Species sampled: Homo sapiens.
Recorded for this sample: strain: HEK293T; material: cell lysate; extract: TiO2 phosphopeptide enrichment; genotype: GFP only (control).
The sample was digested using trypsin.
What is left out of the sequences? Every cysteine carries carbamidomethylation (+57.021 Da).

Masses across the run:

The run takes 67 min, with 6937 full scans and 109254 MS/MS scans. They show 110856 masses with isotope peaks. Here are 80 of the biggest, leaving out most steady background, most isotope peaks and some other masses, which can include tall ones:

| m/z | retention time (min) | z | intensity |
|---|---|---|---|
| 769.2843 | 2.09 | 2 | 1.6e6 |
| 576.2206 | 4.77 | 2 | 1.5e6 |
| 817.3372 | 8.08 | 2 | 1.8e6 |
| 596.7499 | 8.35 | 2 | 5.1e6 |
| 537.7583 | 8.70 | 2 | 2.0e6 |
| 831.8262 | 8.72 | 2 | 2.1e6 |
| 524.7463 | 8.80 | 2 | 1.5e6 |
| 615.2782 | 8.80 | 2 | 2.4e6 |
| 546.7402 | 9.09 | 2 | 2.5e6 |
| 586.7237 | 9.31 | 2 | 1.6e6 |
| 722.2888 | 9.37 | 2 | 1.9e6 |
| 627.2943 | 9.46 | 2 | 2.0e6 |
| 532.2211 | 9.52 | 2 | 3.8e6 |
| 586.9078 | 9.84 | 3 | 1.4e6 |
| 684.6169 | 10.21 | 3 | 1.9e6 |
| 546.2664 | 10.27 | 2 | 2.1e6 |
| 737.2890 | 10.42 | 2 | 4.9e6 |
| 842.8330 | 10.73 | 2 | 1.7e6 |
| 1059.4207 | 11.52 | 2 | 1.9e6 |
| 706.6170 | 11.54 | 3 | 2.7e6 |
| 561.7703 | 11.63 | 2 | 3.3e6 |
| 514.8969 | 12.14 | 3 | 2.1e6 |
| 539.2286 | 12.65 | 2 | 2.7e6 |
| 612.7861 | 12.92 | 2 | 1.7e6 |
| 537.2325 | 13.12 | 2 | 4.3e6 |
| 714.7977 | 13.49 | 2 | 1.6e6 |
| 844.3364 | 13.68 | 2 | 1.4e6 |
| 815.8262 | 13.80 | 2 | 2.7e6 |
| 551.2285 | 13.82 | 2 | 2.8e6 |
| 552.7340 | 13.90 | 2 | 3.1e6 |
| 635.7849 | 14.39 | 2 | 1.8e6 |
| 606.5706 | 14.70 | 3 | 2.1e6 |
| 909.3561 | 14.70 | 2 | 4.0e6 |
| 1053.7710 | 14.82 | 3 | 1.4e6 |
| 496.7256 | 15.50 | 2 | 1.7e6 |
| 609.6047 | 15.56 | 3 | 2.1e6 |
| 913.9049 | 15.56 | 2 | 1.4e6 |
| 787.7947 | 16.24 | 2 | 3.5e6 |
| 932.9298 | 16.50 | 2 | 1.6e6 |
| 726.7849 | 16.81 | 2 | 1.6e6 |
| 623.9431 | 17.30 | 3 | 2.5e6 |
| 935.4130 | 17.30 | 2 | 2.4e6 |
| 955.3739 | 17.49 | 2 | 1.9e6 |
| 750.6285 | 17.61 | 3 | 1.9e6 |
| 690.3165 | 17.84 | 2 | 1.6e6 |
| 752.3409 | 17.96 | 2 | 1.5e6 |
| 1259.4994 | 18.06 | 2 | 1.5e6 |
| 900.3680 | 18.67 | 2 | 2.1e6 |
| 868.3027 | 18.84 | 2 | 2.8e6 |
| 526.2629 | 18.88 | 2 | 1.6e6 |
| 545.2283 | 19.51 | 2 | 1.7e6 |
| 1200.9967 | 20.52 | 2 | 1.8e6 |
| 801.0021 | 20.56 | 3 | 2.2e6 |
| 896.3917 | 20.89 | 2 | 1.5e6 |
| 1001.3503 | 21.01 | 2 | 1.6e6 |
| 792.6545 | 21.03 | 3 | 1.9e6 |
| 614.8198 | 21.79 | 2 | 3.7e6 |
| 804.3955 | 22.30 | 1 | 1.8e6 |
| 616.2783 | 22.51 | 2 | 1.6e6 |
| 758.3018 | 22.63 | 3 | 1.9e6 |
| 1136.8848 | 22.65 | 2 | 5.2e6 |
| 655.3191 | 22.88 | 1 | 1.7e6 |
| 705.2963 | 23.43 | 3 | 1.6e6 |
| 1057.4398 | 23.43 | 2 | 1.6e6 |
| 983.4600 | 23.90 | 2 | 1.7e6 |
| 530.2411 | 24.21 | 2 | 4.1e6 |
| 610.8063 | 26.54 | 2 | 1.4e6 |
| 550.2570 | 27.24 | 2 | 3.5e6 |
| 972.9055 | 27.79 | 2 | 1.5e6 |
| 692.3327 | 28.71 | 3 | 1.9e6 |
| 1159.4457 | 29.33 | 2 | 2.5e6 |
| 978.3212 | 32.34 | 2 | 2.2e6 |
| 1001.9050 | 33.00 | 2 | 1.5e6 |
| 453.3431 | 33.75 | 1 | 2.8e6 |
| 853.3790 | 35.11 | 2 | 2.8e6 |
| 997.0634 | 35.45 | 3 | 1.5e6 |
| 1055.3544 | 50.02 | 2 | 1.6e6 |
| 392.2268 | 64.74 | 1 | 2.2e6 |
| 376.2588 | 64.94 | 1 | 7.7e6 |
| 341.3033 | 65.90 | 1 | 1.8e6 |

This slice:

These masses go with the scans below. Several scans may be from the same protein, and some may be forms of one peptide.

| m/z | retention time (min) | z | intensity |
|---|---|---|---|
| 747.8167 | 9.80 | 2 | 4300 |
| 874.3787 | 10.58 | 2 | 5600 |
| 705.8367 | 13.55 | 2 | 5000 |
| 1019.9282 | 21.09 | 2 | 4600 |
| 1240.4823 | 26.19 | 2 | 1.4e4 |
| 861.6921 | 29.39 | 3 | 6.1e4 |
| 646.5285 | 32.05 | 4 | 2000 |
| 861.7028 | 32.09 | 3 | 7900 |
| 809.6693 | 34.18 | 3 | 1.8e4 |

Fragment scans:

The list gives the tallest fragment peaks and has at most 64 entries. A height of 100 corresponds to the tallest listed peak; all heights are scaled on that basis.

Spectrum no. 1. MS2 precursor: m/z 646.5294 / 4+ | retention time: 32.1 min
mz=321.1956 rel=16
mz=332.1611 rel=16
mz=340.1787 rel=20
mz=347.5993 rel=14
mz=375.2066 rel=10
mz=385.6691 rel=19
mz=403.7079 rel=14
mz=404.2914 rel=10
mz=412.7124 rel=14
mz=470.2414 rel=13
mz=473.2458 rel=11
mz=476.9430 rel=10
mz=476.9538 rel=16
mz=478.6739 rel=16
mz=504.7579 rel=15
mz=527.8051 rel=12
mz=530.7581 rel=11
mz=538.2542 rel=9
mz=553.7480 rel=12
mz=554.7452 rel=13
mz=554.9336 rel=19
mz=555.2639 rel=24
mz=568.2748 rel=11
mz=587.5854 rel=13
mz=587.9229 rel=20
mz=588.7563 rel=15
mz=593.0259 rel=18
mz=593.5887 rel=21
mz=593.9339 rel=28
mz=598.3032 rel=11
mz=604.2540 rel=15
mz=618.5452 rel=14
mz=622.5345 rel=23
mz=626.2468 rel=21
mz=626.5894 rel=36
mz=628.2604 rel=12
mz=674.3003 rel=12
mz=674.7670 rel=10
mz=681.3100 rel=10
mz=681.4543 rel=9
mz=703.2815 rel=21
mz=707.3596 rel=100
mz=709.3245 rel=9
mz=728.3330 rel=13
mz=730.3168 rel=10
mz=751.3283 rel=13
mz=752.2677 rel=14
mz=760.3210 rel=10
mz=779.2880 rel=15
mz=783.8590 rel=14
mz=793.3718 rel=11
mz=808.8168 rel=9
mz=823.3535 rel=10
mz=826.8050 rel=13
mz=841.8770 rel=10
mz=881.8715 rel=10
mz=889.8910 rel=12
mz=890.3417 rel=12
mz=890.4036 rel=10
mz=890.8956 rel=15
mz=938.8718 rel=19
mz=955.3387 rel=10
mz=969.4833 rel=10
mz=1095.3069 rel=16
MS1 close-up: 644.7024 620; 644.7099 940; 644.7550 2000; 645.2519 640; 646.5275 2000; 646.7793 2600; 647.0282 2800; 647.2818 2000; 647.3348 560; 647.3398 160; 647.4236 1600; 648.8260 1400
Best candidate: RHQDGLPYIDDS(ph)PSSS(ph)PHLSSK (tentative, 50%); alternatively RHQDGLPYIDDS(ph)PSSSPHLSS(ph)K (doubtful, 15%); alternatively RHQDGLPYIDDS(ph)PSSSPHLS(ph)SK (doubtful, 15%); alternatively RHQDGLPYIDDS(ph)PSS(ph)SPHLSSK (doubtful, 5%)
The peaks do not settle the modification site.
Source protein: Breakpoint cluster region protein (BCR, P11274)
Ions assigned (first sequence):
mz=321.1956 rel=16 label=n/a
mz=332.1611 rel=16 label=n/a
mz=340.1787 rel=20 label=n/a
mz=347.5993 rel=14 label=n/a
mz=375.2066 rel=10 label=n/a
mz=385.6691 rel=19 label=n/a
mz=403.7079 rel=14 label=n/a
mz=404.2914 rel=10 label=n/a
mz=412.7124 rel=14 label=y_8-98^2+
mz=470.2414 rel=13 label=n/a
mz=473.2458 rel=11 label=n/a
mz=476.9430 rel=10 label=n/a
mz=476.9538 rel=16 label=n/a
mz=478.6739 rel=16 label=n/a
mz=504.7579 rel=15 label=y_10-98^2+
mz=527.8051 rel=12 label=n/a
mz=530.7581 rel=11 label=n/a
mz=538.2542 rel=9 label=n/a
mz=553.7480 rel=12 label=y_10^2+
mz=554.7452 rel=13 label=n/a
mz=554.9336 rel=19 label=n/a
mz=555.2639 rel=24 label=n/a
mz=568.2748 rel=11 label=n/a
mz=587.5854 rel=13 label=n/a
mz=587.9229 rel=20 label=n/a
mz=588.7563 rel=15 label=n/a
mz=593.0259 rel=18 label=n/a
mz=593.5887 rel=21 label=n/a
mz=593.9339 rel=28 label=n/a
mz=598.3032 rel=11 label=b_10^2+
mz=604.2540 rel=15 label=n/a
mz=618.5452 rel=14 label=n/a
mz=622.5345 rel=23 label=n/a
mz=626.2468 rel=21 label=y_16^3+
mz=626.5894 rel=36 label=n/a
mz=628.2604 rel=12 label=n/a
mz=674.3003 rel=12 label=n/a
mz=674.7670 rel=10 label=n/a
mz=681.3100 rel=10 label=n/a
mz=681.4543 rel=9 label=n/a
mz=703.2815 rel=21 label=y_13-98^2+
mz=707.3596 rel=100 label=b_6
mz=709.3245 rel=9 label=n/a
mz=728.3330 rel=13 label=n/a
mz=730.3168 rel=10 label=b_12-18^2+
mz=751.3283 rel=13 label=n/a
mz=752.2677 rel=14 label=y_13^2+
mz=760.3210 rel=10 label=n/a
mz=779.2880 rel=15 label=n/a
mz=783.8590 rel=14 label=n/a
mz=793.3718 rel=11 label=n/a
mz=808.8168 rel=9 label=y_14^2+
mz=823.3535 rel=10 label=n/a
mz=826.8050 rel=13 label=n/a
mz=841.8770 rel=10 label=n/a
mz=881.8715 rel=10 label=n/a
mz=889.8910 rel=12 label=y_16-98^2+
mz=890.3417 rel=12 label=y_15^2+
mz=890.4036 rel=10 label=n/a
mz=890.8956 rel=15 label=n/a
mz=938.8718 rel=19 label=y_16^2+
mz=955.3387 rel=10 label=n/a
mz=969.4833 rel=10 label=n/a
mz=1095.3069 rel=16 label=n/a

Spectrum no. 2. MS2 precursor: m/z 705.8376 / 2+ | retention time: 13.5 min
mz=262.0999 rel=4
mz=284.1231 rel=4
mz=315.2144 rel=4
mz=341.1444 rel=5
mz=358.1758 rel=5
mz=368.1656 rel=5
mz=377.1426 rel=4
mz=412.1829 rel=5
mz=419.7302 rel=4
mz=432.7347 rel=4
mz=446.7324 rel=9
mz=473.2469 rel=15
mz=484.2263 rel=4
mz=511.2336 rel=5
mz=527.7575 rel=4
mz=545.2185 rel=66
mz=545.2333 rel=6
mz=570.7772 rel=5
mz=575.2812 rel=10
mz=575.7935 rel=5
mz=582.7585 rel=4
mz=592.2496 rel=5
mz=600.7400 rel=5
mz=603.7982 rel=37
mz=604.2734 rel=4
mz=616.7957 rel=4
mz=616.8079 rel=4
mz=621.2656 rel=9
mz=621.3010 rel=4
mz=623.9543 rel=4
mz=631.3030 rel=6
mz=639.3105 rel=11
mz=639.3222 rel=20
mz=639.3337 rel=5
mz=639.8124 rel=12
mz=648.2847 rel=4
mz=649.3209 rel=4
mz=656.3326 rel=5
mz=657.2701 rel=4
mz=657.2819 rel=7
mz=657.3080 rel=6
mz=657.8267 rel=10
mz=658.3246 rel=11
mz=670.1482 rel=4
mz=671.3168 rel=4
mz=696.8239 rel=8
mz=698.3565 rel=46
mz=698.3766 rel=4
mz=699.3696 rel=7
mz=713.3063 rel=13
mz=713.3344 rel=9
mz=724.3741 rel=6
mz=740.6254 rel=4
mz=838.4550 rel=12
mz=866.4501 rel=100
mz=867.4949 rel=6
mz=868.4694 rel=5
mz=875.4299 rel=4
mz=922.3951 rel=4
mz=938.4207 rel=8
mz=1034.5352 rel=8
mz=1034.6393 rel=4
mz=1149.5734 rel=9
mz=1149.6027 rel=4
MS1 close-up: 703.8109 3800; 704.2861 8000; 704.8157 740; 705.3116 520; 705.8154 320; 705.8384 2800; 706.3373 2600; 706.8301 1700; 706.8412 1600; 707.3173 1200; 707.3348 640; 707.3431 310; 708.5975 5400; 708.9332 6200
Best candidate: ASASRPQPAPADGAD (confident, 99%)
Source protein: Breakpoint cluster region protein (BCR, P11274)
Ions assigned:
mz=262.0999 rel=4 label=y_3
mz=284.1231 rel=4 label=internal PAD
mz=315.2144 rel=4 label=n/a
mz=341.1444 rel=5 label=internal PADG
mz=358.1758 rel=5 label=n/a
mz=368.1656 rel=5 label=n/a
mz=377.1426 rel=4 label=n/a
mz=412.1829 rel=5 label=internal PADGA
mz=419.7302 rel=4 label=n/a
mz=432.7347 rel=4 label=n/a
mz=446.7324 rel=9 label=n/a
mz=473.2469 rel=15 label=b_5
mz=484.2263 rel=4 label=n/a
mz=511.2336 rel=5 label=n/a
mz=527.7575 rel=4 label=n/a
mz=545.2185 rel=66 label=y_6
mz=545.2333 rel=6 label=n/a
mz=570.7772 rel=5 label=n/a
mz=575.2812 rel=10 label=b_12^2+
mz=575.7935 rel=5 label=n/a
mz=582.7585 rel=4 label=y_12-17^2+
mz=592.2496 rel=5 label=n/a
mz=600.7400 rel=5 label=n/a
mz=603.7982 rel=37 label=b_13^2+
mz=604.2734 rel=4 label=n/a
mz=616.7957 rel=4 label=n/a
mz=616.8079 rel=4 label=n/a
mz=621.2656 rel=9 label=n/a
mz=621.3010 rel=4 label=n/a
mz=623.9543 rel=4 label=n/a
mz=631.3030 rel=6 label=n/a
mz=639.3105 rel=11 label=b_14^2+
mz=639.3222 rel=20 label=n/a
mz=639.3337 rel=5 label=n/a
mz=639.8124 rel=12 label=b_14^2+ M+1
mz=648.2847 rel=4 label=n/a
mz=649.3209 rel=4 label=n/a
mz=656.3326 rel=5 label=n/a
mz=657.2701 rel=4 label=n/a
mz=657.2819 rel=7 label=n/a
mz=657.3080 rel=6 label=n/a
mz=657.8267 rel=10 label=n/a
mz=658.3246 rel=11 label=n/a
mz=670.1482 rel=4 label=n/a
mz=671.3168 rel=4 label=n/a
mz=696.8239 rel=8 label=precursor-18^2+
mz=698.3565 rel=46 label=b_7
mz=698.3766 rel=4 label=n/a
mz=699.3696 rel=7 label=n/a
mz=713.3063 rel=13 label=y_8
mz=713.3344 rel=9 label=n/a
mz=724.3741 rel=6 label=n/a
mz=740.6254 rel=4 label=n/a
mz=838.4550 rel=12 label=a_9
mz=866.4501 rel=100 label=b_9
mz=867.4949 rel=6 label=n/a
mz=868.4694 rel=5 label=n/a
mz=875.4299 rel=4 label=n/a
mz=922.3951 rel=4 label=n/a
mz=938.4207 rel=8 label=y_10
mz=1034.5352 rel=8 label=b_11
mz=1034.6393 rel=4 label=n/a
mz=1149.5734 rel=9 label=b_12
mz=1149.6027 rel=4 label=n/a

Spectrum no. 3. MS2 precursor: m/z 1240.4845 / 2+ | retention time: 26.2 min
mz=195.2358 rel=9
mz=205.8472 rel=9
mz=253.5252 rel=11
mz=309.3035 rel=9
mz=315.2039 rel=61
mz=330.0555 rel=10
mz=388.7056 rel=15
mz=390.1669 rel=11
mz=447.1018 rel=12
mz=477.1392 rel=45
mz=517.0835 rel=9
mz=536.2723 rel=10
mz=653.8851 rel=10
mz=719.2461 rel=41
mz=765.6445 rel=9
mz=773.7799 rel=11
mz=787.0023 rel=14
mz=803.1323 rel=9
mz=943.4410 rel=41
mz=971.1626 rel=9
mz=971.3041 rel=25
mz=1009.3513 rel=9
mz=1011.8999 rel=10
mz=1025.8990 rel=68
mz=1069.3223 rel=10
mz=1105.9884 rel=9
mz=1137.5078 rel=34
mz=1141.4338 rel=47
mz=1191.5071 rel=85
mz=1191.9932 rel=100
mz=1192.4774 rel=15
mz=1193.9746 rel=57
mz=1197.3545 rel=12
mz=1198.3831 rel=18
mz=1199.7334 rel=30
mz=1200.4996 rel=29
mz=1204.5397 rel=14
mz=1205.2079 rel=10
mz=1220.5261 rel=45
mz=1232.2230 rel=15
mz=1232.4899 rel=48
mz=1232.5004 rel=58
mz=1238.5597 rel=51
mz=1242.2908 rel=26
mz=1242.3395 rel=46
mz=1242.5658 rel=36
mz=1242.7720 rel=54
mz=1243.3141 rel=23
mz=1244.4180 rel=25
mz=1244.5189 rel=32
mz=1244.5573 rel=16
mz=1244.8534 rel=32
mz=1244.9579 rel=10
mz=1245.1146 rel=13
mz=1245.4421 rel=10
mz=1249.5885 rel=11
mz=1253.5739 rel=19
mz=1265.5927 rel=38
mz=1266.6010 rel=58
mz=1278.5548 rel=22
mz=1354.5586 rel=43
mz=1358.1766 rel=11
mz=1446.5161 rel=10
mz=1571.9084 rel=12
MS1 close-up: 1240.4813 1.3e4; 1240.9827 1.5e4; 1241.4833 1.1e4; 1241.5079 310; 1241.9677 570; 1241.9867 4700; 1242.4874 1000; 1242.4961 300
Best candidate: GRSS(ph)ESSCGVDGDYEDAELNPR (doubtful, 15%); alternatively GRSSES(ph)SCGVDGDYEDAELNPR (doubtful, 15%); alternatively GRS(ph)SESSCGVDGDYEDAELNPR (doubtful, 15%); alternatively GRSSESS(ph)CGVDGDYEDAELNPR (doubtful, 15%)
The peaks do not settle the modification site.
Source protein: Breakpoint cluster region protein (BCR, P11274), if the peptide is right
Ions assigned (first sequence):
mz=195.2358 rel=9 label=n/a
mz=205.8472 rel=9 label=n/a
mz=253.5252 rel=11 label=n/a
mz=309.3035 rel=9 label=n/a
mz=315.2039 rel=61 label=n/a
mz=330.0555 rel=10 label=n/a
mz=388.7056 rel=15 label=n/a
mz=390.1669 rel=11 label=n/a
mz=447.1018 rel=12 label=n/a
mz=477.1392 rel=45 label=n/a
mz=517.0835 rel=9 label=n/a
mz=536.2723 rel=10 label=n/a
mz=653.8851 rel=10 label=n/a
mz=719.2461 rel=41 label=n/a
mz=765.6445 rel=9 label=n/a
mz=773.7799 rel=11 label=n/a
mz=787.0023 rel=14 label=n/a
mz=803.1323 rel=9 label=n/a
mz=943.4410 rel=41 label=y_8
mz=971.1626 rel=9 label=n/a
mz=971.3041 rel=25 label=b_9-17
mz=1009.3513 rel=9 label=n/a
mz=1011.8999 rel=10 label=n/a
mz=1025.8990 rel=68 label=n/a
mz=1069.3223 rel=10 label=n/a
mz=1105.9884 rel=9 label=n/a
mz=1137.5078 rel=34 label=n/a
mz=1141.4338 rel=47 label=n/a
mz=1191.5071 rel=85 label=precursor-98^2+
mz=1191.9932 rel=100 label=n/a
mz=1192.4774 rel=15 label=n/a
mz=1193.9746 rel=57 label=n/a
mz=1197.3545 rel=12 label=n/a
mz=1198.3831 rel=18 label=n/a
mz=1199.7334 rel=30 label=n/a
mz=1200.4996 rel=29 label=n/a
mz=1204.5397 rel=14 label=n/a
mz=1205.2079 rel=10 label=n/a
mz=1220.5261 rel=45 label=n/a
mz=1232.2230 rel=15 label=n/a
mz=1232.4899 rel=48 label=n/a
mz=1232.5004 rel=58 label=n/a
mz=1238.5597 rel=51 label=n/a
mz=1242.2908 rel=26 label=n/a
mz=1242.3395 rel=46 label=n/a
mz=1242.5658 rel=36 label=n/a
mz=1242.7720 rel=54 label=n/a
mz=1243.3141 rel=23 label=n/a
mz=1244.4180 rel=25 label=n/a
mz=1244.5189 rel=32 label=n/a
mz=1244.5573 rel=16 label=n/a
mz=1244.8534 rel=32 label=n/a
mz=1244.9579 rel=10 label=n/a
mz=1245.1146 rel=13 label=n/a
mz=1245.4421 rel=10 label=n/a
mz=1249.5885 rel=11 label=n/a
mz=1253.5739 rel=19 label=n/a
mz=1265.5927 rel=38 label=n/a
mz=1266.6010 rel=58 label=n/a
mz=1278.5548 rel=22 label=y_11
mz=1354.5586 rel=43 label=n/a
mz=1358.1766 rel=11 label=n/a
mz=1446.5161 rel=10 label=n/a
mz=1571.9084 rel=12 label=n/a

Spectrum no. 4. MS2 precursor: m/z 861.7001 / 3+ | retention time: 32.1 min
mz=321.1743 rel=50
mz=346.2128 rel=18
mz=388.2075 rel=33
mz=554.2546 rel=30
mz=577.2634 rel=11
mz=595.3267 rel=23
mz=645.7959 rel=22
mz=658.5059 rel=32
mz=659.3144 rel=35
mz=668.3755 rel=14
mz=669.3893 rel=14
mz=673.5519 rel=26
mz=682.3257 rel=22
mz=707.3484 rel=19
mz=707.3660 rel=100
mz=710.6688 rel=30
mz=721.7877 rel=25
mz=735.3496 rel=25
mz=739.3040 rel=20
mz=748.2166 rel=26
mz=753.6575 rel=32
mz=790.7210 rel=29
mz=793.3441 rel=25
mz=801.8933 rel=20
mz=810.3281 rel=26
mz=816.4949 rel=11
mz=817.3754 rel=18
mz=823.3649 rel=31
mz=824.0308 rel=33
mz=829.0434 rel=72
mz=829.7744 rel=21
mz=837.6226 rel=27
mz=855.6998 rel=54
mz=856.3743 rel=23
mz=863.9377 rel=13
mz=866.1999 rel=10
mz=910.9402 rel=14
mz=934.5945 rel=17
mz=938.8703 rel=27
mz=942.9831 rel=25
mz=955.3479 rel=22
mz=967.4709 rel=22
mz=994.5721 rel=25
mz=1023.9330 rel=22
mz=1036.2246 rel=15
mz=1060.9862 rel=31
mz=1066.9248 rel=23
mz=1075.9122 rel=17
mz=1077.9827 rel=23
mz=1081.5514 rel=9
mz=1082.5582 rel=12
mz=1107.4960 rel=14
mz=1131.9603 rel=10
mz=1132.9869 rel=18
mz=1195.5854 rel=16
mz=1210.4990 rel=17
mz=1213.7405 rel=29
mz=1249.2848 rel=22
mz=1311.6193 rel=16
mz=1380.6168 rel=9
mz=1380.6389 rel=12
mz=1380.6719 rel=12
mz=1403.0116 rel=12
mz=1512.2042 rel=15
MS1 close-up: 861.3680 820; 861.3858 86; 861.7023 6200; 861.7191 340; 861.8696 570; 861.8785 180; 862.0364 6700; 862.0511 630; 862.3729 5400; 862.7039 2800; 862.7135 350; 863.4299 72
Best candidate: RHQDGLPYIDDS(ph)PSSS(ph)PHLSSK (doubtful, 35%); alternatively RHQDGLPYIDDSPS(ph)SS(ph)PHLSSK (doubtful, 20%); alternatively RHQDGLPYIDDSPSS(ph)S(ph)PHLSSK (doubtful, 20%); alternatively RHQDGLPYIDDS(ph)PS(ph)SSPHLSSK (doubtful, 5%)
The peaks do not settle the modification site.
Source protein: Breakpoint cluster region protein (BCR, P11274), if the peptide is right
Ions assigned (first sequence):
mz=321.1743 rel=50 label=y_3
mz=346.2128 rel=18 label=n/a
mz=388.2075 rel=33 label=n/a
mz=554.2546 rel=30 label=n/a
mz=577.2634 rel=11 label=n/a
mz=595.3267 rel=23 label=n/a
mz=645.7959 rel=22 label=n/a
mz=658.5059 rel=32 label=n/a
mz=659.3144 rel=35 label=n/a
mz=668.3755 rel=14 label=y_6
mz=669.3893 rel=14 label=n/a
mz=673.5519 rel=26 label=n/a
mz=682.3257 rel=22 label=n/a
mz=707.3484 rel=19 label=n/a
mz=707.3660 rel=100 label=b_6
mz=710.6688 rel=30 label=n/a
mz=721.7877 rel=25 label=n/a
mz=735.3496 rel=25 label=n/a
mz=739.3040 rel=20 label=b_12^2+
mz=748.2166 rel=26 label=n/a
mz=753.6575 rel=32 label=n/a
mz=790.7210 rel=29 label=n/a
mz=793.3441 rel=25 label=n/a
mz=801.8933 rel=20 label=n/a
mz=810.3281 rel=26 label=n/a
mz=816.4949 rel=11 label=n/a
mz=817.3754 rel=18 label=y_7-18
mz=823.3649 rel=31 label=n/a
mz=824.0308 rel=33 label=n/a
mz=829.0434 rel=72 label=precursor-98^3+
mz=829.7744 rel=21 label=n/a
mz=837.6226 rel=27 label=n/a
mz=855.6998 rel=54 label=precursor-18^3+
mz=856.3743 rel=23 label=n/a
mz=863.9377 rel=13 label=n/a
mz=866.1999 rel=10 label=n/a
mz=910.9402 rel=14 label=n/a
mz=934.5945 rel=17 label=n/a
mz=938.8703 rel=27 label=y_16^2+
mz=942.9831 rel=25 label=n/a
mz=955.3479 rel=22 label=n/a
mz=967.4709 rel=22 label=b_8
mz=994.5721 rel=25 label=n/a
mz=1023.9330 rel=22 label=y_18^2+
mz=1036.2246 rel=15 label=n/a
mz=1060.9862 rel=31 label=n/a
mz=1066.9248 rel=23 label=b_18-17^2+
mz=1075.9122 rel=17 label=n/a
mz=1077.9827 rel=23 label=n/a
mz=1081.5514 rel=9 label=n/a
mz=1082.5582 rel=12 label=n/a
mz=1107.4960 rel=14 label=n/a
mz=1131.9603 rel=10 label=b_19^2+
mz=1132.9869 rel=18 label=n/a
mz=1195.5854 rel=16 label=b_10
mz=1210.4990 rel=17 label=b_21-17^2+
mz=1213.7405 rel=29 label=n/a
mz=1249.2848 rel=22 label=n/a
mz=1311.6193 rel=16 label=n/a
mz=1380.6168 rel=9 label=n/a
mz=1380.6389 rel=12 label=n/a
mz=1380.6719 rel=12 label=n/a
mz=1403.0116 rel=12 label=n/a
mz=1512.2042 rel=15 label=n/a

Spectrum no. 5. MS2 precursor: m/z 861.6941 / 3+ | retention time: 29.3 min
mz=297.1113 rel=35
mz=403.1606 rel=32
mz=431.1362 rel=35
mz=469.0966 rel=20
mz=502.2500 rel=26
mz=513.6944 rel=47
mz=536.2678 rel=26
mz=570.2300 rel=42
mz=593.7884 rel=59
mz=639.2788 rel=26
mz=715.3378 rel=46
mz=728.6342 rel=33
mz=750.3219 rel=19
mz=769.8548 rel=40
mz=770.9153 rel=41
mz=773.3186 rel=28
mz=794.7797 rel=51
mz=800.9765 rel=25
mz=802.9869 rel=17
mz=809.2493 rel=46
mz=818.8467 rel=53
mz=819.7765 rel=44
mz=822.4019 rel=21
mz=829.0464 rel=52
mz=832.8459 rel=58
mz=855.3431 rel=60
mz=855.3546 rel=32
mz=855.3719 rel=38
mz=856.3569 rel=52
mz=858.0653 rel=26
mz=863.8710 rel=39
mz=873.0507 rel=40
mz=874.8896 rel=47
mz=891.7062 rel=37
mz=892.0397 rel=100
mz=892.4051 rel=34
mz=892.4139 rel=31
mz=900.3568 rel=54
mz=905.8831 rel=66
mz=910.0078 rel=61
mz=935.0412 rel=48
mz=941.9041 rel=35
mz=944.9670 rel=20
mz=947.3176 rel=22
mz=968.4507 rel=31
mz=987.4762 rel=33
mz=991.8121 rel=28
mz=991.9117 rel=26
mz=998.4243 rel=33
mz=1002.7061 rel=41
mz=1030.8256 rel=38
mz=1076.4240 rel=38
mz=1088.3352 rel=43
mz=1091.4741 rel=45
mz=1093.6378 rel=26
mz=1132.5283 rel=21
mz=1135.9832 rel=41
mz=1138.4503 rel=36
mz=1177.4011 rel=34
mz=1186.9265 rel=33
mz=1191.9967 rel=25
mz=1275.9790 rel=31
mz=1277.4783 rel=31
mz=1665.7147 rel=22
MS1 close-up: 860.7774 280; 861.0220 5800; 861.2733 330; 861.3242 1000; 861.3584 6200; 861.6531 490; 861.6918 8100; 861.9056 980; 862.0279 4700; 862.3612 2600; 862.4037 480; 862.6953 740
Best candidate: (ac)-ASNSWNASSS(ph)PGEAREDGPEGLDK (fairly confident, 85%)
Source protein: Transcriptional enhancer factor TEF-5 (TEAD3, Q99594)
Ions assigned:
mz=297.1113 rel=35 label=n/a
mz=403.1606 rel=32 label=n/a
mz=431.1362 rel=35 label=n/a
mz=469.0966 rel=20 label=n/a
mz=502.2500 rel=26 label=n/a
mz=513.6944 rel=47 label=n/a
mz=536.2678 rel=26 label=n/a
mz=570.2300 rel=42 label=b_5-18
mz=593.7884 rel=59 label=y_11^2+
mz=639.2788 rel=26 label=n/a
mz=715.3378 rel=46 label=n/a
mz=728.6342 rel=33 label=n/a
mz=750.3219 rel=19 label=n/a
mz=769.8548 rel=40 label=y_15-98^2+
mz=770.9153 rel=41 label=n/a
mz=773.3186 rel=28 label=b_7
mz=794.7797 rel=51 label=n/a
mz=800.9765 rel=25 label=n/a
mz=802.9869 rel=17 label=n/a
mz=809.2493 rel=46 label=n/a
mz=818.8467 rel=53 label=y_15^2+
mz=819.7765 rel=44 label=n/a
mz=822.4019 rel=21 label=n/a
mz=829.0464 rel=52 label=precursor-98^3+
mz=832.8459 rel=58 label=n/a
mz=855.3431 rel=60 label=n/a
mz=855.3546 rel=32 label=n/a
mz=855.3719 rel=38 label=n/a
mz=856.3569 rel=52 label=n/a
mz=858.0653 rel=26 label=n/a
mz=863.8710 rel=39 label=n/a
mz=873.0507 rel=40 label=n/a
mz=874.8896 rel=47 label=n/a
mz=891.7062 rel=37 label=n/a
mz=892.0397 rel=100 label=n/a
mz=892.4051 rel=34 label=y_18-98^2+
mz=892.4139 rel=31 label=n/a
mz=900.3568 rel=54 label=n/a
mz=905.8831 rel=66 label=y_17^2+
mz=910.0078 rel=61 label=n/a
mz=935.0412 rel=48 label=n/a
mz=941.9041 rel=35 label=n/a
mz=944.9670 rel=20 label=n/a
mz=947.3176 rel=22 label=n/a
mz=968.4507 rel=31 label=n/a
mz=987.4762 rel=33 label=n/a
mz=991.8121 rel=28 label=n/a
mz=991.9117 rel=26 label=n/a
mz=998.4243 rel=33 label=y_19^2+
mz=1002.7061 rel=41 label=n/a
mz=1030.8256 rel=38 label=n/a
mz=1076.4240 rel=38 label=b_20^2+
mz=1088.3352 rel=43 label=n/a
mz=1091.4741 rel=45 label=y_20^2+
mz=1093.6378 rel=26 label=n/a
mz=1132.5283 rel=21 label=n/a
mz=1135.9832 rel=41 label=n/a
mz=1138.4503 rel=36 label=n/a
mz=1177.4011 rel=34 label=n/a
mz=1186.9265 rel=33 label=n/a
mz=1191.9967 rel=25 label=y_22^2+
mz=1275.9790 rel=31 label=n/a
mz=1277.4783 rel=31 label=n/a
mz=1665.7147 rel=22 label=n/a

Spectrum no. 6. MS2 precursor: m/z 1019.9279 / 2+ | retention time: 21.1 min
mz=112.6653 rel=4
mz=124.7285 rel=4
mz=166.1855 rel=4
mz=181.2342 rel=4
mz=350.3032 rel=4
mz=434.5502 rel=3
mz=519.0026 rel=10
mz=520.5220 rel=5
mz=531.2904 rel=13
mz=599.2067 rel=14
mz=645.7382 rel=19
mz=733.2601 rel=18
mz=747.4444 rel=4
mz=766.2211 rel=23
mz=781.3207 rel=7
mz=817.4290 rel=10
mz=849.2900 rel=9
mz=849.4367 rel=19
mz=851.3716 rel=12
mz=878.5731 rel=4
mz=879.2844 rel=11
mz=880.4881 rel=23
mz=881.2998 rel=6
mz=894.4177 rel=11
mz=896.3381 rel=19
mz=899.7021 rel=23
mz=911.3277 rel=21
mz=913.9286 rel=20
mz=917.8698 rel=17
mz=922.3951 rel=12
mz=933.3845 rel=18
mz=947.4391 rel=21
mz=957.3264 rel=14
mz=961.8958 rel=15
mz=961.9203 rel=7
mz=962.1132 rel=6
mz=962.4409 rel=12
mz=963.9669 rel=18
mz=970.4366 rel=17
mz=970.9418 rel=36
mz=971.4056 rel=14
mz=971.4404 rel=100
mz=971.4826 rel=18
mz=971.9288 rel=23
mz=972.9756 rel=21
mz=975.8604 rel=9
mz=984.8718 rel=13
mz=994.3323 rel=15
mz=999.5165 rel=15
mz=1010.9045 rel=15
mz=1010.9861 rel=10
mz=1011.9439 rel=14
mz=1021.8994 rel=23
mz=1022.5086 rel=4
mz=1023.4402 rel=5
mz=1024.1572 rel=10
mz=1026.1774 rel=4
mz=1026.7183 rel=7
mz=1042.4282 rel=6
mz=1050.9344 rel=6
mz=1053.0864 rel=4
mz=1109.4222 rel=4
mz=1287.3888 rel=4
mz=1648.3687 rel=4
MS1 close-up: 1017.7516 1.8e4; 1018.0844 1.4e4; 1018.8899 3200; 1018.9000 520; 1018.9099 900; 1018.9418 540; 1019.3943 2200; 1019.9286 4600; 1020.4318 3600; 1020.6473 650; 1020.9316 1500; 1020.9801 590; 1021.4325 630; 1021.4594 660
Best candidate: S(ph)SSTRS(ph)IDTQTPSVQER (doubtful, 25%); alternatively S(ph)SS(ph)TRSIDTQTPSVQER (doubtful, 10%); alternatively S(ph)S(ph)STRSIDTQTPSVQER (doubtful, 10%); alternatively SS(ph)STRS(ph)IDTQTPSVQER (doubtful, 10%)
The peaks do not settle the modification site.
Source protein: Glucocorticoid-induced transcript 1 protein (GLCCI1, Q86VQ1), if the peptide is right
Ions assigned (first sequence):
mz=112.6653 rel=4 label=n/a
mz=124.7285 rel=4 label=n/a
mz=166.1855 rel=4 label=n/a
mz=181.2342 rel=4 label=n/a
mz=350.3032 rel=4 label=n/a
mz=434.5502 rel=3 label=n/a
mz=519.0026 rel=10 label=n/a
mz=520.5220 rel=5 label=n/a
mz=531.2904 rel=13 label=y_4
mz=599.2067 rel=14 label=n/a
mz=645.7382 rel=19 label=n/a
mz=733.2601 rel=18 label=n/a
mz=747.4444 rel=4 label=n/a
mz=766.2211 rel=23 label=b_6
mz=781.3207 rel=7 label=b_7-98
mz=817.4290 rel=10 label=n/a
mz=849.2900 rel=9 label=n/a
mz=849.4367 rel=19 label=n/a
mz=851.3716 rel=12 label=n/a
mz=878.5731 rel=4 label=n/a
mz=879.2844 rel=11 label=n/a
mz=880.4881 rel=23 label=n/a
mz=881.2998 rel=6 label=n/a
mz=894.4177 rel=11 label=n/a
mz=896.3381 rel=19 label=n/a
mz=899.7021 rel=23 label=n/a
mz=911.3277 rel=21 label=n/a
mz=913.9286 rel=20 label=n/a
mz=917.8698 rel=17 label=n/a
mz=922.3951 rel=12 label=n/a
mz=933.3845 rel=18 label=n/a
mz=947.4391 rel=21 label=n/a
mz=957.3264 rel=14 label=n/a
mz=961.8958 rel=15 label=n/a
mz=961.9203 rel=7 label=n/a
mz=962.1132 rel=6 label=n/a
mz=962.4409 rel=12 label=n/a
mz=963.9669 rel=18 label=n/a
mz=970.4366 rel=17 label=n/a
mz=970.9418 rel=36 label=precursor-98^2+
mz=971.4056 rel=14 label=n/a
mz=971.4404 rel=100 label=n/a
mz=971.4826 rel=18 label=n/a
mz=971.9288 rel=23 label=n/a
mz=972.9756 rel=21 label=n/a
mz=975.8604 rel=9 label=n/a
mz=984.8718 rel=13 label=n/a
mz=994.3323 rel=15 label=b_8
mz=999.5165 rel=15 label=n/a
mz=1010.9045 rel=15 label=n/a
mz=1010.9861 rel=10 label=n/a
mz=1011.9439 rel=14 label=n/a
mz=1021.8994 rel=23 label=n/a
mz=1022.5086 rel=4 label=n/a
mz=1023.4402 rel=5 label=n/a
mz=1024.1572 rel=10 label=n/a
mz=1026.1774 rel=4 label=n/a
mz=1026.7183 rel=7 label=n/a
mz=1042.4282 rel=6 label=n/a
mz=1050.9344 rel=6 label=n/a
mz=1053.0864 rel=4 label=n/a
mz=1109.4222 rel=4 label=n/a
mz=1287.3888 rel=4 label=n/a
mz=1648.3687 rel=4 label=n/a

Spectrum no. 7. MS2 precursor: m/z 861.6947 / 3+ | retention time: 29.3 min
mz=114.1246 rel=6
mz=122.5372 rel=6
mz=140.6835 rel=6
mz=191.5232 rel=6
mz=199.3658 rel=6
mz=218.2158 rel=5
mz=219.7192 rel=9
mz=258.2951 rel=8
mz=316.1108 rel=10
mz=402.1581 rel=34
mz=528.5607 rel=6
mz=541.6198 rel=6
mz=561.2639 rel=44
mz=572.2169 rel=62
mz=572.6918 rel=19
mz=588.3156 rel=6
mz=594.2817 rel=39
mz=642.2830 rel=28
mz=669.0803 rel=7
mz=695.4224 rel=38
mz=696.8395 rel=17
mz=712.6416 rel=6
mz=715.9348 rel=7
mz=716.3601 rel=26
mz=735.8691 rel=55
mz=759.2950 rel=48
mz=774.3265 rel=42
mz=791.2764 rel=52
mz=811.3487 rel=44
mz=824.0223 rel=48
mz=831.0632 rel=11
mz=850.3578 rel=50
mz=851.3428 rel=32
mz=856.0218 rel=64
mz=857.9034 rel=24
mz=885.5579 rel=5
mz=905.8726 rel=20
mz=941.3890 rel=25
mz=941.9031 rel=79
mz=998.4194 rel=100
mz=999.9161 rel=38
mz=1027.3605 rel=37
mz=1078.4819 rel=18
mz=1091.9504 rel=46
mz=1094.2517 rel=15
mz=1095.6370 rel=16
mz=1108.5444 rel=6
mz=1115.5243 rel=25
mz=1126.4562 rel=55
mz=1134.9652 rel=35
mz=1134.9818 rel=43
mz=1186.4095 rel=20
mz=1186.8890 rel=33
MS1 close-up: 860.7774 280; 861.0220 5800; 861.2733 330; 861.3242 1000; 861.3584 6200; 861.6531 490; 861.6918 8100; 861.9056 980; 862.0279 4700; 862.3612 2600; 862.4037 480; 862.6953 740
Best candidate: (ac)-ASNSWNASSS(ph)PGEAREDGPEGLDK (tentative, 55%); alternatively (ac)-ASNSWNASS(ph)SPGEAREDGPEGLDK (doubtful, 20%); alternatively (ac)-ASNSWNAS(ph)SSPGEAREDGPEGLDK (doubtful, 15%)
The peaks do not settle the modification site.
Source protein: Transcriptional enhancer factor TEF-5 (TEAD3, Q99594)
Ions assigned (first sequence):
mz=114.1246 rel=6 label=n/a
mz=122.5372 rel=6 label=n/a
mz=140.6835 rel=6 label=n/a
mz=191.5232 rel=6 label=n/a
mz=199.3658 rel=6 label=n/a
mz=218.2158 rel=5 label=n/a
mz=219.7192 rel=9 label=n/a
mz=258.2951 rel=8 label=n/a
mz=316.1108 rel=10 label=n/a
mz=402.1581 rel=34 label=b_4
mz=528.5607 rel=6 label=n/a
mz=541.6198 rel=6 label=n/a
mz=561.2639 rel=44 label=n/a
mz=572.2169 rel=62 label=n/a
mz=572.6918 rel=19 label=n/a
mz=588.3156 rel=6 label=n/a
mz=594.2817 rel=39 label=n/a
mz=642.2830 rel=28 label=n/a
mz=669.0803 rel=7 label=n/a
mz=695.4224 rel=38 label=n/a
mz=696.8395 rel=17 label=n/a
mz=712.6416 rel=6 label=n/a
mz=715.9348 rel=7 label=n/a
mz=716.3601 rel=26 label=n/a
mz=735.8691 rel=55 label=n/a
mz=759.2950 rel=48 label=n/a
mz=774.3265 rel=42 label=n/a
mz=791.2764 rel=52 label=n/a
mz=811.3487 rel=44 label=n/a
mz=824.0223 rel=48 label=n/a
mz=831.0632 rel=11 label=n/a
mz=850.3578 rel=50 label=n/a
mz=851.3428 rel=32 label=n/a
mz=856.0218 rel=64 label=precursor-17^3+
mz=857.9034 rel=24 label=n/a
mz=885.5579 rel=5 label=n/a
mz=905.8726 rel=20 label=y_17^2+
mz=941.3890 rel=25 label=y_18^2+
mz=941.9031 rel=79 label=n/a
mz=998.4194 rel=100 label=y_19^2+
mz=999.9161 rel=38 label=n/a
mz=1027.3605 rel=37 label=n/a
mz=1078.4819 rel=18 label=n/a
mz=1091.9504 rel=46 label=n/a
mz=1094.2517 rel=15 label=n/a
mz=1095.6370 rel=16 label=n/a
mz=1108.5444 rel=6 label=n/a
mz=1115.5243 rel=25 label=y_10
mz=1126.4562 rel=55 label=y_21-17^2+
mz=1134.9652 rel=35 label=y_21^2+
mz=1134.9818 rel=43 label=n/a
mz=1186.4095 rel=20 label=n/a
mz=1186.8890 rel=33 label=n/a

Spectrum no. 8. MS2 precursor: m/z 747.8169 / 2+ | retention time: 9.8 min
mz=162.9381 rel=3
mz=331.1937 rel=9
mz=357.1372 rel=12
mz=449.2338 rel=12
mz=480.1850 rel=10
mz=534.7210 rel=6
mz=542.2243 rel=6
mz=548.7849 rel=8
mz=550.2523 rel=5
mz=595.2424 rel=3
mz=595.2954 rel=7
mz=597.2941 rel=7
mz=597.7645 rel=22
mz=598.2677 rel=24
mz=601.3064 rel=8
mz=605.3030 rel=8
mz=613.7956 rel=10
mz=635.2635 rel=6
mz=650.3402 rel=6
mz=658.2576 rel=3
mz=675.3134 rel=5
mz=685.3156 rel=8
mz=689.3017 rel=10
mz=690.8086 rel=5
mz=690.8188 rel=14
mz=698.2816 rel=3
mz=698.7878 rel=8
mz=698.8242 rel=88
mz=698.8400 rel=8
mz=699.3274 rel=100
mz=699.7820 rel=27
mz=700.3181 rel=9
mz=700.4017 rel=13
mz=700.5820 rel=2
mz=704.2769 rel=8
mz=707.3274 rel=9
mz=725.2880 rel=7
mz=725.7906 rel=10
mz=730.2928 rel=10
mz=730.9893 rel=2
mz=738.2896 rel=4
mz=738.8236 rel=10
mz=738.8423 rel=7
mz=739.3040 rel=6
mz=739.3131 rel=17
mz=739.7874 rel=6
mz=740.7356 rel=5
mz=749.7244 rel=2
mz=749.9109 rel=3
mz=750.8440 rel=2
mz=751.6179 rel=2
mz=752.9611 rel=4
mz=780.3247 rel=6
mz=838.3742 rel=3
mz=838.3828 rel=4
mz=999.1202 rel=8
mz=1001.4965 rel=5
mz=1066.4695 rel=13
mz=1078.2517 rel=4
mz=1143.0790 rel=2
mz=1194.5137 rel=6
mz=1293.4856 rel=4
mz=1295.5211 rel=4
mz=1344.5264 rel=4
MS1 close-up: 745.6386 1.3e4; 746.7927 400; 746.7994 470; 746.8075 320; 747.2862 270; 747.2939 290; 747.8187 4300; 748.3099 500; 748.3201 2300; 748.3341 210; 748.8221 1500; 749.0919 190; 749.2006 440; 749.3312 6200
Best candidate: GNEPGSDRSPS(ph)PSK (leaning, 75%); alternatively GNEPGSDRS(ph)PSPSK (doubtful, 5%); alternatively GNEPGSDRSPSPS(ph)K (doubtful, 5%)
The peaks do not settle the modification site.
Source protein: Regulation of nuclear pre-mRNA domain-containing protein 2 (RPRD2, Q5VT52)
Ions assigned (first sequence):
mz=162.9381 rel=3 label=n/a
mz=331.1937 rel=9 label=y_3
mz=357.1372 rel=12 label=n/a
mz=449.2338 rel=12 label=n/a
mz=480.1850 rel=10 label=y_4-18
mz=534.7210 rel=6 label=n/a
mz=542.2243 rel=6 label=b_6
mz=548.7849 rel=8 label=n/a
mz=550.2523 rel=5 label=n/a
mz=595.2424 rel=3 label=y_5
mz=595.2954 rel=7 label=n/a
mz=597.2941 rel=7 label=n/a
mz=597.7645 rel=22 label=y_11^2+
mz=598.2677 rel=24 label=y_11^2+ M+1
mz=601.3064 rel=8 label=n/a
mz=605.3030 rel=8 label=n/a
mz=613.7956 rel=10 label=n/a
mz=635.2635 rel=6 label=n/a
mz=650.3402 rel=6 label=n/a
mz=658.2576 rel=3 label=n/a
mz=675.3134 rel=5 label=n/a
mz=685.3156 rel=8 label=n/a
mz=689.3017 rel=10 label=n/a
mz=690.8086 rel=5 label=n/a
mz=690.8188 rel=14 label=n/a
mz=698.2816 rel=3 label=n/a
mz=698.7878 rel=8 label=n/a
mz=698.8242 rel=88 label=precursor-98^2+
mz=698.8400 rel=8 label=n/a
mz=699.3274 rel=100 label=precursor-98^2+ M+1
mz=699.7820 rel=27 label=n/a
mz=700.3181 rel=9 label=n/a
mz=700.4017 rel=13 label=n/a
mz=700.5820 rel=2 label=n/a
mz=704.2769 rel=8 label=n/a
mz=707.3274 rel=9 label=n/a
mz=725.2880 rel=7 label=n/a
mz=725.7906 rel=10 label=n/a
mz=730.2928 rel=10 label=n/a
mz=730.9893 rel=2 label=n/a
mz=738.2896 rel=4 label=n/a
mz=738.8236 rel=10 label=precursor-18^2+
mz=738.8423 rel=7 label=n/a
mz=739.3040 rel=6 label=precursor-17^2+
mz=739.3131 rel=17 label=n/a
mz=739.7874 rel=6 label=n/a
mz=740.7356 rel=5 label=n/a
mz=749.7244 rel=2 label=n/a
mz=749.9109 rel=3 label=n/a
mz=750.8440 rel=2 label=n/a
mz=751.6179 rel=2 label=n/a
mz=752.9611 rel=4 label=n/a
mz=780.3247 rel=6 label=n/a
mz=838.3742 rel=3 label=n/a
mz=838.3828 rel=4 label=y_7
mz=999.1202 rel=8 label=n/a
mz=1001.4965 rel=5 label=n/a
mz=1066.4695 rel=13 label=b_11-98
mz=1078.2517 rel=4 label=n/a
mz=1143.0790 rel=2 label=n/a
mz=1194.5137 rel=6 label=y_11
mz=1293.4856 rel=4 label=n/a
mz=1295.5211 rel=4 label=n/a
mz=1344.5264 rel=4 label=n/a

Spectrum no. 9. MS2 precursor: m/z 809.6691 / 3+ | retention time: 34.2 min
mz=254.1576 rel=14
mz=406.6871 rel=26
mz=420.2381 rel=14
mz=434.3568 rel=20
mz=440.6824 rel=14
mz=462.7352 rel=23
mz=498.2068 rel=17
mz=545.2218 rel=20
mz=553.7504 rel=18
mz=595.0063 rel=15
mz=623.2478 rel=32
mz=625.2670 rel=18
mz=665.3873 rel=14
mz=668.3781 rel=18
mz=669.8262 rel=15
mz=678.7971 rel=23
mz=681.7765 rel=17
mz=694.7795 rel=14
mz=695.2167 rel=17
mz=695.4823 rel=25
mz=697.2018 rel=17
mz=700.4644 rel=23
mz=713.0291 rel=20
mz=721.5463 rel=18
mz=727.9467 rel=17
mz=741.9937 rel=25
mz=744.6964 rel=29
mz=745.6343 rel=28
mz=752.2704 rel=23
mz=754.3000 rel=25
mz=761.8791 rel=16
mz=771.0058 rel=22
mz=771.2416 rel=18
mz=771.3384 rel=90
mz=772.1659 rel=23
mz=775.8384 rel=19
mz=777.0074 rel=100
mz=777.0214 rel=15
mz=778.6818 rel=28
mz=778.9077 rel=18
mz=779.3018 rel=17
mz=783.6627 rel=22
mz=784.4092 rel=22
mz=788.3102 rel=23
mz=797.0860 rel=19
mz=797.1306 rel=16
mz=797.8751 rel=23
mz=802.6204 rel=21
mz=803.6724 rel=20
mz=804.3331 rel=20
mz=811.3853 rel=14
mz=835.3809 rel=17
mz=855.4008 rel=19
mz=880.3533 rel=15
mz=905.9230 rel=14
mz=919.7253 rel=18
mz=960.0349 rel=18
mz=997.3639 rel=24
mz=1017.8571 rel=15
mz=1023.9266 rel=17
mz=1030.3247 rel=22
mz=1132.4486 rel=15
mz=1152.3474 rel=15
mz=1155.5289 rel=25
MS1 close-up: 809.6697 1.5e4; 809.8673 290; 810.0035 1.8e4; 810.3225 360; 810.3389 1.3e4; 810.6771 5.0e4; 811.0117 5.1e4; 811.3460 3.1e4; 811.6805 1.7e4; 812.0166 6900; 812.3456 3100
Best candidate: HQDGLPYIDDS(ph)PSSS(ph)PHLSSK (tentative, 60%); alternatively HQDGLPYIDDS(ph)PS(ph)SSPHLSSK (doubtful, 5%); alternatively HQDGLPYIDDS(ph)PSS(ph)SPHLSSK (doubtful, 5%); alternatively HQDGLPYIDDSPSS(ph)S(ph)PHLSSK (doubtful, 5%)
The peaks do not settle the modification site.
Source protein: Breakpoint cluster region protein (BCR, P11274), if the peptide is right
Ions assigned (first sequence):
mz=254.1576 rel=14 label=n/a
mz=406.6871 rel=26 label=n/a
mz=420.2381 rel=14 label=n/a
mz=434.3568 rel=20 label=n/a
mz=440.6824 rel=14 label=n/a
mz=462.7352 rel=23 label=b_8^2+
mz=498.2068 rel=17 label=n/a
mz=545.2218 rel=20 label=n/a
mz=553.7504 rel=18 label=y_10^2+
mz=595.0063 rel=15 label=n/a
mz=623.2478 rel=32 label=n/a
mz=625.2670 rel=18 label=n/a
mz=665.3873 rel=14 label=n/a
mz=668.3781 rel=18 label=y_6
mz=669.8262 rel=15 label=n/a
mz=678.7971 rel=23 label=n/a
mz=681.7765 rel=17 label=n/a
mz=694.7795 rel=14 label=n/a
mz=695.2167 rel=17 label=n/a
mz=695.4823 rel=25 label=n/a
mz=697.2018 rel=17 label=n/a
mz=700.4644 rel=23 label=n/a
mz=713.0291 rel=20 label=n/a
mz=721.5463 rel=18 label=n/a
mz=727.9467 rel=17 label=n/a
mz=741.9937 rel=25 label=n/a
mz=744.6964 rel=29 label=n/a
mz=745.6343 rel=28 label=n/a
mz=752.2704 rel=23 label=y_13^2+
mz=754.3000 rel=25 label=n/a
mz=761.8791 rel=16 label=n/a
mz=771.0058 rel=22 label=n/a
mz=771.2416 rel=18 label=n/a
mz=771.3384 rel=90 label=n/a
mz=772.1659 rel=23 label=n/a
mz=775.8384 rel=19 label=n/a
mz=777.0074 rel=100 label=precursor-98^3+
mz=777.0214 rel=15 label=n/a
mz=778.6818 rel=28 label=n/a
mz=778.9077 rel=18 label=n/a
mz=779.3018 rel=17 label=n/a
mz=783.6627 rel=22 label=n/a
mz=784.4092 rel=22 label=n/a
mz=788.3102 rel=23 label=b_14-17^2+
mz=797.0860 rel=19 label=n/a
mz=797.1306 rel=16 label=n/a
mz=797.8751 rel=23 label=n/a
mz=802.6204 rel=21 label=n/a
mz=803.6724 rel=20 label=precursor-18^3+
mz=804.3331 rel=20 label=n/a
mz=811.3853 rel=14 label=b_7
mz=835.3809 rel=17 label=y_7
mz=855.4008 rel=19 label=n/a
mz=880.3533 rel=15 label=n/a
mz=905.9230 rel=14 label=n/a
mz=919.7253 rel=18 label=n/a
mz=960.0349 rel=18 label=n/a
mz=997.3639 rel=24 label=b_17^2+
mz=1017.8571 rel=15 label=n/a
mz=1023.9266 rel=17 label=y_18^2+
mz=1030.3247 rel=22 label=n/a
mz=1132.4486 rel=15 label=b_20-17^2+
mz=1152.3474 rel=15 label=n/a
mz=1155.5289 rel=25 label=n/a

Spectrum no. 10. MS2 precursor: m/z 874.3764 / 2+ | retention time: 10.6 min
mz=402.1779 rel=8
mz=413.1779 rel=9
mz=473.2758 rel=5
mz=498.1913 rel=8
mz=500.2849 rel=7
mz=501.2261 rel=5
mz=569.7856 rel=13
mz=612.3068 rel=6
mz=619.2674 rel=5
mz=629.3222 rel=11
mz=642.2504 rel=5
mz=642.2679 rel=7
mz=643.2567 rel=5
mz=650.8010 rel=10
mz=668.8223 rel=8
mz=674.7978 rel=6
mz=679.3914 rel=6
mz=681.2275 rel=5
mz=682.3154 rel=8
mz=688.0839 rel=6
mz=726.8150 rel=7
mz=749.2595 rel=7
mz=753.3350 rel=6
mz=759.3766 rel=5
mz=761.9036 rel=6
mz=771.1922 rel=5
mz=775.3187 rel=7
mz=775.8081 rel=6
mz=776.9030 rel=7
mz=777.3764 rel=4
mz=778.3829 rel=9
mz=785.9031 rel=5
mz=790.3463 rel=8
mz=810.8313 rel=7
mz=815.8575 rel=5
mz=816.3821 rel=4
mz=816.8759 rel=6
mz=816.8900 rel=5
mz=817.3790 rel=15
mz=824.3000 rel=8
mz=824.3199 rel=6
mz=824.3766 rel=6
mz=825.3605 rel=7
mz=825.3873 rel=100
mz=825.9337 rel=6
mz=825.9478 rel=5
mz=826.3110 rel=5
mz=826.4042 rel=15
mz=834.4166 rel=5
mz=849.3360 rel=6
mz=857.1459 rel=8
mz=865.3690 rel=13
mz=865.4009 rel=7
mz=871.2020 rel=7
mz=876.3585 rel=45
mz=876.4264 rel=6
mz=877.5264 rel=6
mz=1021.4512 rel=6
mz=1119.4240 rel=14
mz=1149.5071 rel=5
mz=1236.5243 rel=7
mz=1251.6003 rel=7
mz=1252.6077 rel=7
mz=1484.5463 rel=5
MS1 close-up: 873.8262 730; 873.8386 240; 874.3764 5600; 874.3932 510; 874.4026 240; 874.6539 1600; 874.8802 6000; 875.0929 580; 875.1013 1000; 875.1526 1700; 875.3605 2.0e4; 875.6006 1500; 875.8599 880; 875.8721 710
Best candidate: VVSQSQPGS(ph)RSSS(ph)PGK (doubtful, 30%); alternatively VVSQSQPGS(ph)RSS(ph)SPGK (doubtful, 15%); alternatively VVSQSQPGS(ph)RS(ph)SSPGK (doubtful, 15%); alternatively VVSQSQPGSRS(ph)SS(ph)PGK (doubtful, 10%)
The peaks do not settle the modification site.
Source protein: Isoform 4 of CLIP-associating protein 1 (CLASP1, Q7Z460-4), if the peptide is right
Ions assigned (first sequence):
mz=402.1779 rel=8 label=n/a
mz=413.1779 rel=9 label=n/a
mz=473.2758 rel=5 label=n/a
mz=498.1913 rel=8 label=n/a
mz=500.2849 rel=7 label=n/a
mz=501.2261 rel=5 label=n/a
mz=569.7856 rel=13 label=n/a
mz=612.3068 rel=6 label=b_6-17
mz=619.2674 rel=5 label=n/a
mz=629.3222 rel=11 label=b_6
mz=642.2504 rel=5 label=y_6
mz=642.2679 rel=7 label=n/a
mz=643.2567 rel=5 label=n/a
mz=650.8010 rel=10 label=n/a
mz=668.8223 rel=8 label=n/a
mz=674.7978 rel=6 label=n/a
mz=679.3914 rel=6 label=n/a
mz=681.2275 rel=5 label=n/a
mz=682.3154 rel=8 label=n/a
mz=688.0839 rel=6 label=n/a
mz=726.8150 rel=7 label=n/a
mz=749.2595 rel=7 label=n/a
mz=753.3350 rel=6 label=n/a
mz=759.3766 rel=5 label=n/a
mz=761.9036 rel=6 label=n/a
mz=771.1922 rel=5 label=n/a
mz=775.3187 rel=7 label=y_14^2+
mz=775.8081 rel=6 label=n/a
mz=776.9030 rel=7 label=n/a
mz=777.3764 rel=4 label=n/a
mz=778.3829 rel=9 label=n/a
mz=785.9031 rel=5 label=n/a
mz=790.3463 rel=8 label=n/a
mz=810.8313 rel=7 label=n/a
mz=815.8575 rel=5 label=n/a
mz=816.3821 rel=4 label=n/a
mz=816.8759 rel=6 label=n/a
mz=816.8900 rel=5 label=n/a
mz=817.3790 rel=15 label=n/a
mz=824.3000 rel=8 label=n/a
mz=824.3199 rel=6 label=n/a
mz=824.3766 rel=6 label=n/a
mz=825.3605 rel=7 label=n/a
mz=825.3873 rel=100 label=precursor-98^2+
mz=825.9337 rel=6 label=n/a
mz=825.9478 rel=5 label=n/a
mz=826.3110 rel=5 label=n/a
mz=826.4042 rel=15 label=n/a
mz=834.4166 rel=5 label=n/a
mz=849.3360 rel=6 label=n/a
mz=857.1459 rel=8 label=n/a
mz=865.3690 rel=13 label=precursor-18^2+
mz=865.4009 rel=7 label=n/a
mz=871.2020 rel=7 label=n/a
mz=876.3585 rel=45 label=n/a
mz=876.4264 rel=6 label=n/a
mz=877.5264 rel=6 label=n/a
mz=1021.4512 rel=6 label=y_10-98
mz=1119.4240 rel=14 label=y_10
mz=1149.5071 rel=5 label=y_11-98
mz=1236.5243 rel=7 label=y_12-98
mz=1251.6003 rel=7 label=n/a
mz=1252.6077 rel=7 label=n/a
mz=1484.5463 rel=5 label=n/a

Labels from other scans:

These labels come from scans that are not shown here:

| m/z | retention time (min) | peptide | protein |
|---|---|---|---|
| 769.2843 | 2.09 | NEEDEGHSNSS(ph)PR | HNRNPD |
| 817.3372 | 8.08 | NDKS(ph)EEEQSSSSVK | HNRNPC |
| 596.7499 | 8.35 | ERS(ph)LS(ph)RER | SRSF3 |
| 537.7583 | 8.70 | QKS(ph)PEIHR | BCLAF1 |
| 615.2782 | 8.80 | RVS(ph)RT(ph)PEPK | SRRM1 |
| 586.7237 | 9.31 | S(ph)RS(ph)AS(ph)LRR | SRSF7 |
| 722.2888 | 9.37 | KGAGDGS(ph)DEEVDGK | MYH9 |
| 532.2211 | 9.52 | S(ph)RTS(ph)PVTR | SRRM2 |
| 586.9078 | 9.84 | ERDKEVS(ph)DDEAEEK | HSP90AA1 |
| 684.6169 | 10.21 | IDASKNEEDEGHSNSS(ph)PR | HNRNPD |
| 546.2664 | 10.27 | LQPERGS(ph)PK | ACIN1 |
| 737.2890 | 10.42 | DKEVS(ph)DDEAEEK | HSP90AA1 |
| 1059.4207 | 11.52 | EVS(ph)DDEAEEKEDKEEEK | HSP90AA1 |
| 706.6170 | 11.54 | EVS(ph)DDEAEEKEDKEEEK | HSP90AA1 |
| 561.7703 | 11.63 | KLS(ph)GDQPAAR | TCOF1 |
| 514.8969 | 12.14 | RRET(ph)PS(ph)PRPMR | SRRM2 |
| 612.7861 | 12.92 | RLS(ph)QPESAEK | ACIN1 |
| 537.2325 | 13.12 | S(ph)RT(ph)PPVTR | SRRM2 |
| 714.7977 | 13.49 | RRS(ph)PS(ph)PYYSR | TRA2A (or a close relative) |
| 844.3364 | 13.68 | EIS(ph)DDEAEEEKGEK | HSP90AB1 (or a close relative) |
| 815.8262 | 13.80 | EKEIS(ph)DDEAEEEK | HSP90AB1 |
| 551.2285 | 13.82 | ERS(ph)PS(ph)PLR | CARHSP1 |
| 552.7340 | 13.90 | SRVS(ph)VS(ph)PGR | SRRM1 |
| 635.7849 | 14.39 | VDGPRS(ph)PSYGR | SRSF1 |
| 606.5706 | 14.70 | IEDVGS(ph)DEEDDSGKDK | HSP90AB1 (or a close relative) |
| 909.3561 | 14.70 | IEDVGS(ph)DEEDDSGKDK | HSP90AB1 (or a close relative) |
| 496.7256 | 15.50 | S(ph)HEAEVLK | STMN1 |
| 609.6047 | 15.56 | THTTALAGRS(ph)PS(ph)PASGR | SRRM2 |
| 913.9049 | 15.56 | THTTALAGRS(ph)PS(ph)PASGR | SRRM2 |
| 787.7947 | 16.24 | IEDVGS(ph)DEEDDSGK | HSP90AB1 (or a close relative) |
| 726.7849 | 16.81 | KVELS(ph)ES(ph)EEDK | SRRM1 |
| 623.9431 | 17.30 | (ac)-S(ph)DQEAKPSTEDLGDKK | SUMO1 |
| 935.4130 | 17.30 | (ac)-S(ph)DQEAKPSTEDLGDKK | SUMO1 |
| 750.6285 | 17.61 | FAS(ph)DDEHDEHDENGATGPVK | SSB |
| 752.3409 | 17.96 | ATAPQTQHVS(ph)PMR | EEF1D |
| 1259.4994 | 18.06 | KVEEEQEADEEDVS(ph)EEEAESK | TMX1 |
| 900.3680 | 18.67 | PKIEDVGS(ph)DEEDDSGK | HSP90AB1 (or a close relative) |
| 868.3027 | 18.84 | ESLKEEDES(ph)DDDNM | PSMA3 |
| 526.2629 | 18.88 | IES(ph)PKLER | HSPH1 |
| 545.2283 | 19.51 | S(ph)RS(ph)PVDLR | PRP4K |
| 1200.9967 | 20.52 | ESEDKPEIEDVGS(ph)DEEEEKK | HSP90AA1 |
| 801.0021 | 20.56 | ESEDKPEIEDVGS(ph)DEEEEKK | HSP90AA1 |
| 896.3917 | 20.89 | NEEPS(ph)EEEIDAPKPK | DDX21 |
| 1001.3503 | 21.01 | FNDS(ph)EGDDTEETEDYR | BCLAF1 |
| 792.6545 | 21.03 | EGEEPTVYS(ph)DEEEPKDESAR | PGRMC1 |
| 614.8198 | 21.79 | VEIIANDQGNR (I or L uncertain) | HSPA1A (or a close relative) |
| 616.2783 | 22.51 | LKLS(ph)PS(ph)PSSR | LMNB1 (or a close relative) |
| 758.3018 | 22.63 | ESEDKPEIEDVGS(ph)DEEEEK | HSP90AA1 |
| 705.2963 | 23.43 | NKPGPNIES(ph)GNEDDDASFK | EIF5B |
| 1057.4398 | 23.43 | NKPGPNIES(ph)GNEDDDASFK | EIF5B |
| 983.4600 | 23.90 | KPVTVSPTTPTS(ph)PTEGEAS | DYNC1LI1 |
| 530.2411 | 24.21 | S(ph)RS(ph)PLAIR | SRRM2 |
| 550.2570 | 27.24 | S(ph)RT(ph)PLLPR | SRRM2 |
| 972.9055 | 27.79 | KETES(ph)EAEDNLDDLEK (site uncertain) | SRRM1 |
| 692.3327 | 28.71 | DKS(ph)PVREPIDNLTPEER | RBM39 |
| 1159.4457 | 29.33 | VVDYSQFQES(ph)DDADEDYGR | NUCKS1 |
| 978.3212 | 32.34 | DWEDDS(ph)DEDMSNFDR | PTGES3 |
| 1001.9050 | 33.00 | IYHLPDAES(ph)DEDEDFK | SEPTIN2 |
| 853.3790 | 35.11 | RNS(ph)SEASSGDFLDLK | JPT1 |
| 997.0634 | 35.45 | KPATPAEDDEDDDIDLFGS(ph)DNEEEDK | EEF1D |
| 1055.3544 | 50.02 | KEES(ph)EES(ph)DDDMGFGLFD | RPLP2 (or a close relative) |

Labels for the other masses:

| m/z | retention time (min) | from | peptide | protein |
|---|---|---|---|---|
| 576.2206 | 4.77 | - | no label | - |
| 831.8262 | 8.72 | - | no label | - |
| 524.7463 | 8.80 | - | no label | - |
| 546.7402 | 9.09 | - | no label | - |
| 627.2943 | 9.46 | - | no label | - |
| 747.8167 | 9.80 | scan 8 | GNEPGSDRSPS(ph)PSK (site uncertain) | RPRD2 |
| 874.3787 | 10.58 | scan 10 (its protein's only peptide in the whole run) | VVSQSQPGS(ph)RSSS(ph)PGK (only a guess) | CLASP1, if the peptide is right (rests on one peptide) |
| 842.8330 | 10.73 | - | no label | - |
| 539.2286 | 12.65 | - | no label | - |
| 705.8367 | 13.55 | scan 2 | ASASRPQPAPADGAD | BCR |
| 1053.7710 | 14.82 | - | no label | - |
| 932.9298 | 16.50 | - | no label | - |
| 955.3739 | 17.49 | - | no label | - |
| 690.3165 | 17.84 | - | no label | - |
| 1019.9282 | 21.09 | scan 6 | S(ph)SSTRS(ph)IDTQTPSVQER (only a guess) | GLCCI1, if the peptide is right |
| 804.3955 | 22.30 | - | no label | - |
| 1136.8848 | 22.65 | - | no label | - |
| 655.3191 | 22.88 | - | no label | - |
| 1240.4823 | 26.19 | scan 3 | GRSS(ph)ESSCGVDGDYEDAELNPR (only a guess) | BCR, if the peptide is right |
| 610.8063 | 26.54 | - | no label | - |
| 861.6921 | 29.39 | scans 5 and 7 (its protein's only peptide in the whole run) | (ac)-ASNSWNASSS(ph)PGEAREDGPEGLDK | TEAD3 (rests on one peptide) |
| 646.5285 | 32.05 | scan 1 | RHQDGLPYIDDS(ph)PSSS(ph)PHLSSK (site uncertain) | BCR |
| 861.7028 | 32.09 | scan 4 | RHQDGLPYIDDS(ph)PSSS(ph)PHLSSK (only a guess) | BCR, if the peptide is right |
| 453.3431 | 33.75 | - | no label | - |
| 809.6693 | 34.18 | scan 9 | HQDGLPYIDDS(ph)PSSS(ph)PHLSSK (uncertain) | BCR, if the peptide is right |
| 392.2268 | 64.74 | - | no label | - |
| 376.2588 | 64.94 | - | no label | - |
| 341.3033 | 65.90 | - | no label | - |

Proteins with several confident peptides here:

- Scans 1 and 2: 2 peptides of Breakpoint cluster region protein (BCR, P11274). These scans cover residues 92-106 and 448-469 of its 1271 residues. Scans 3, 4 and 9 may belong here too.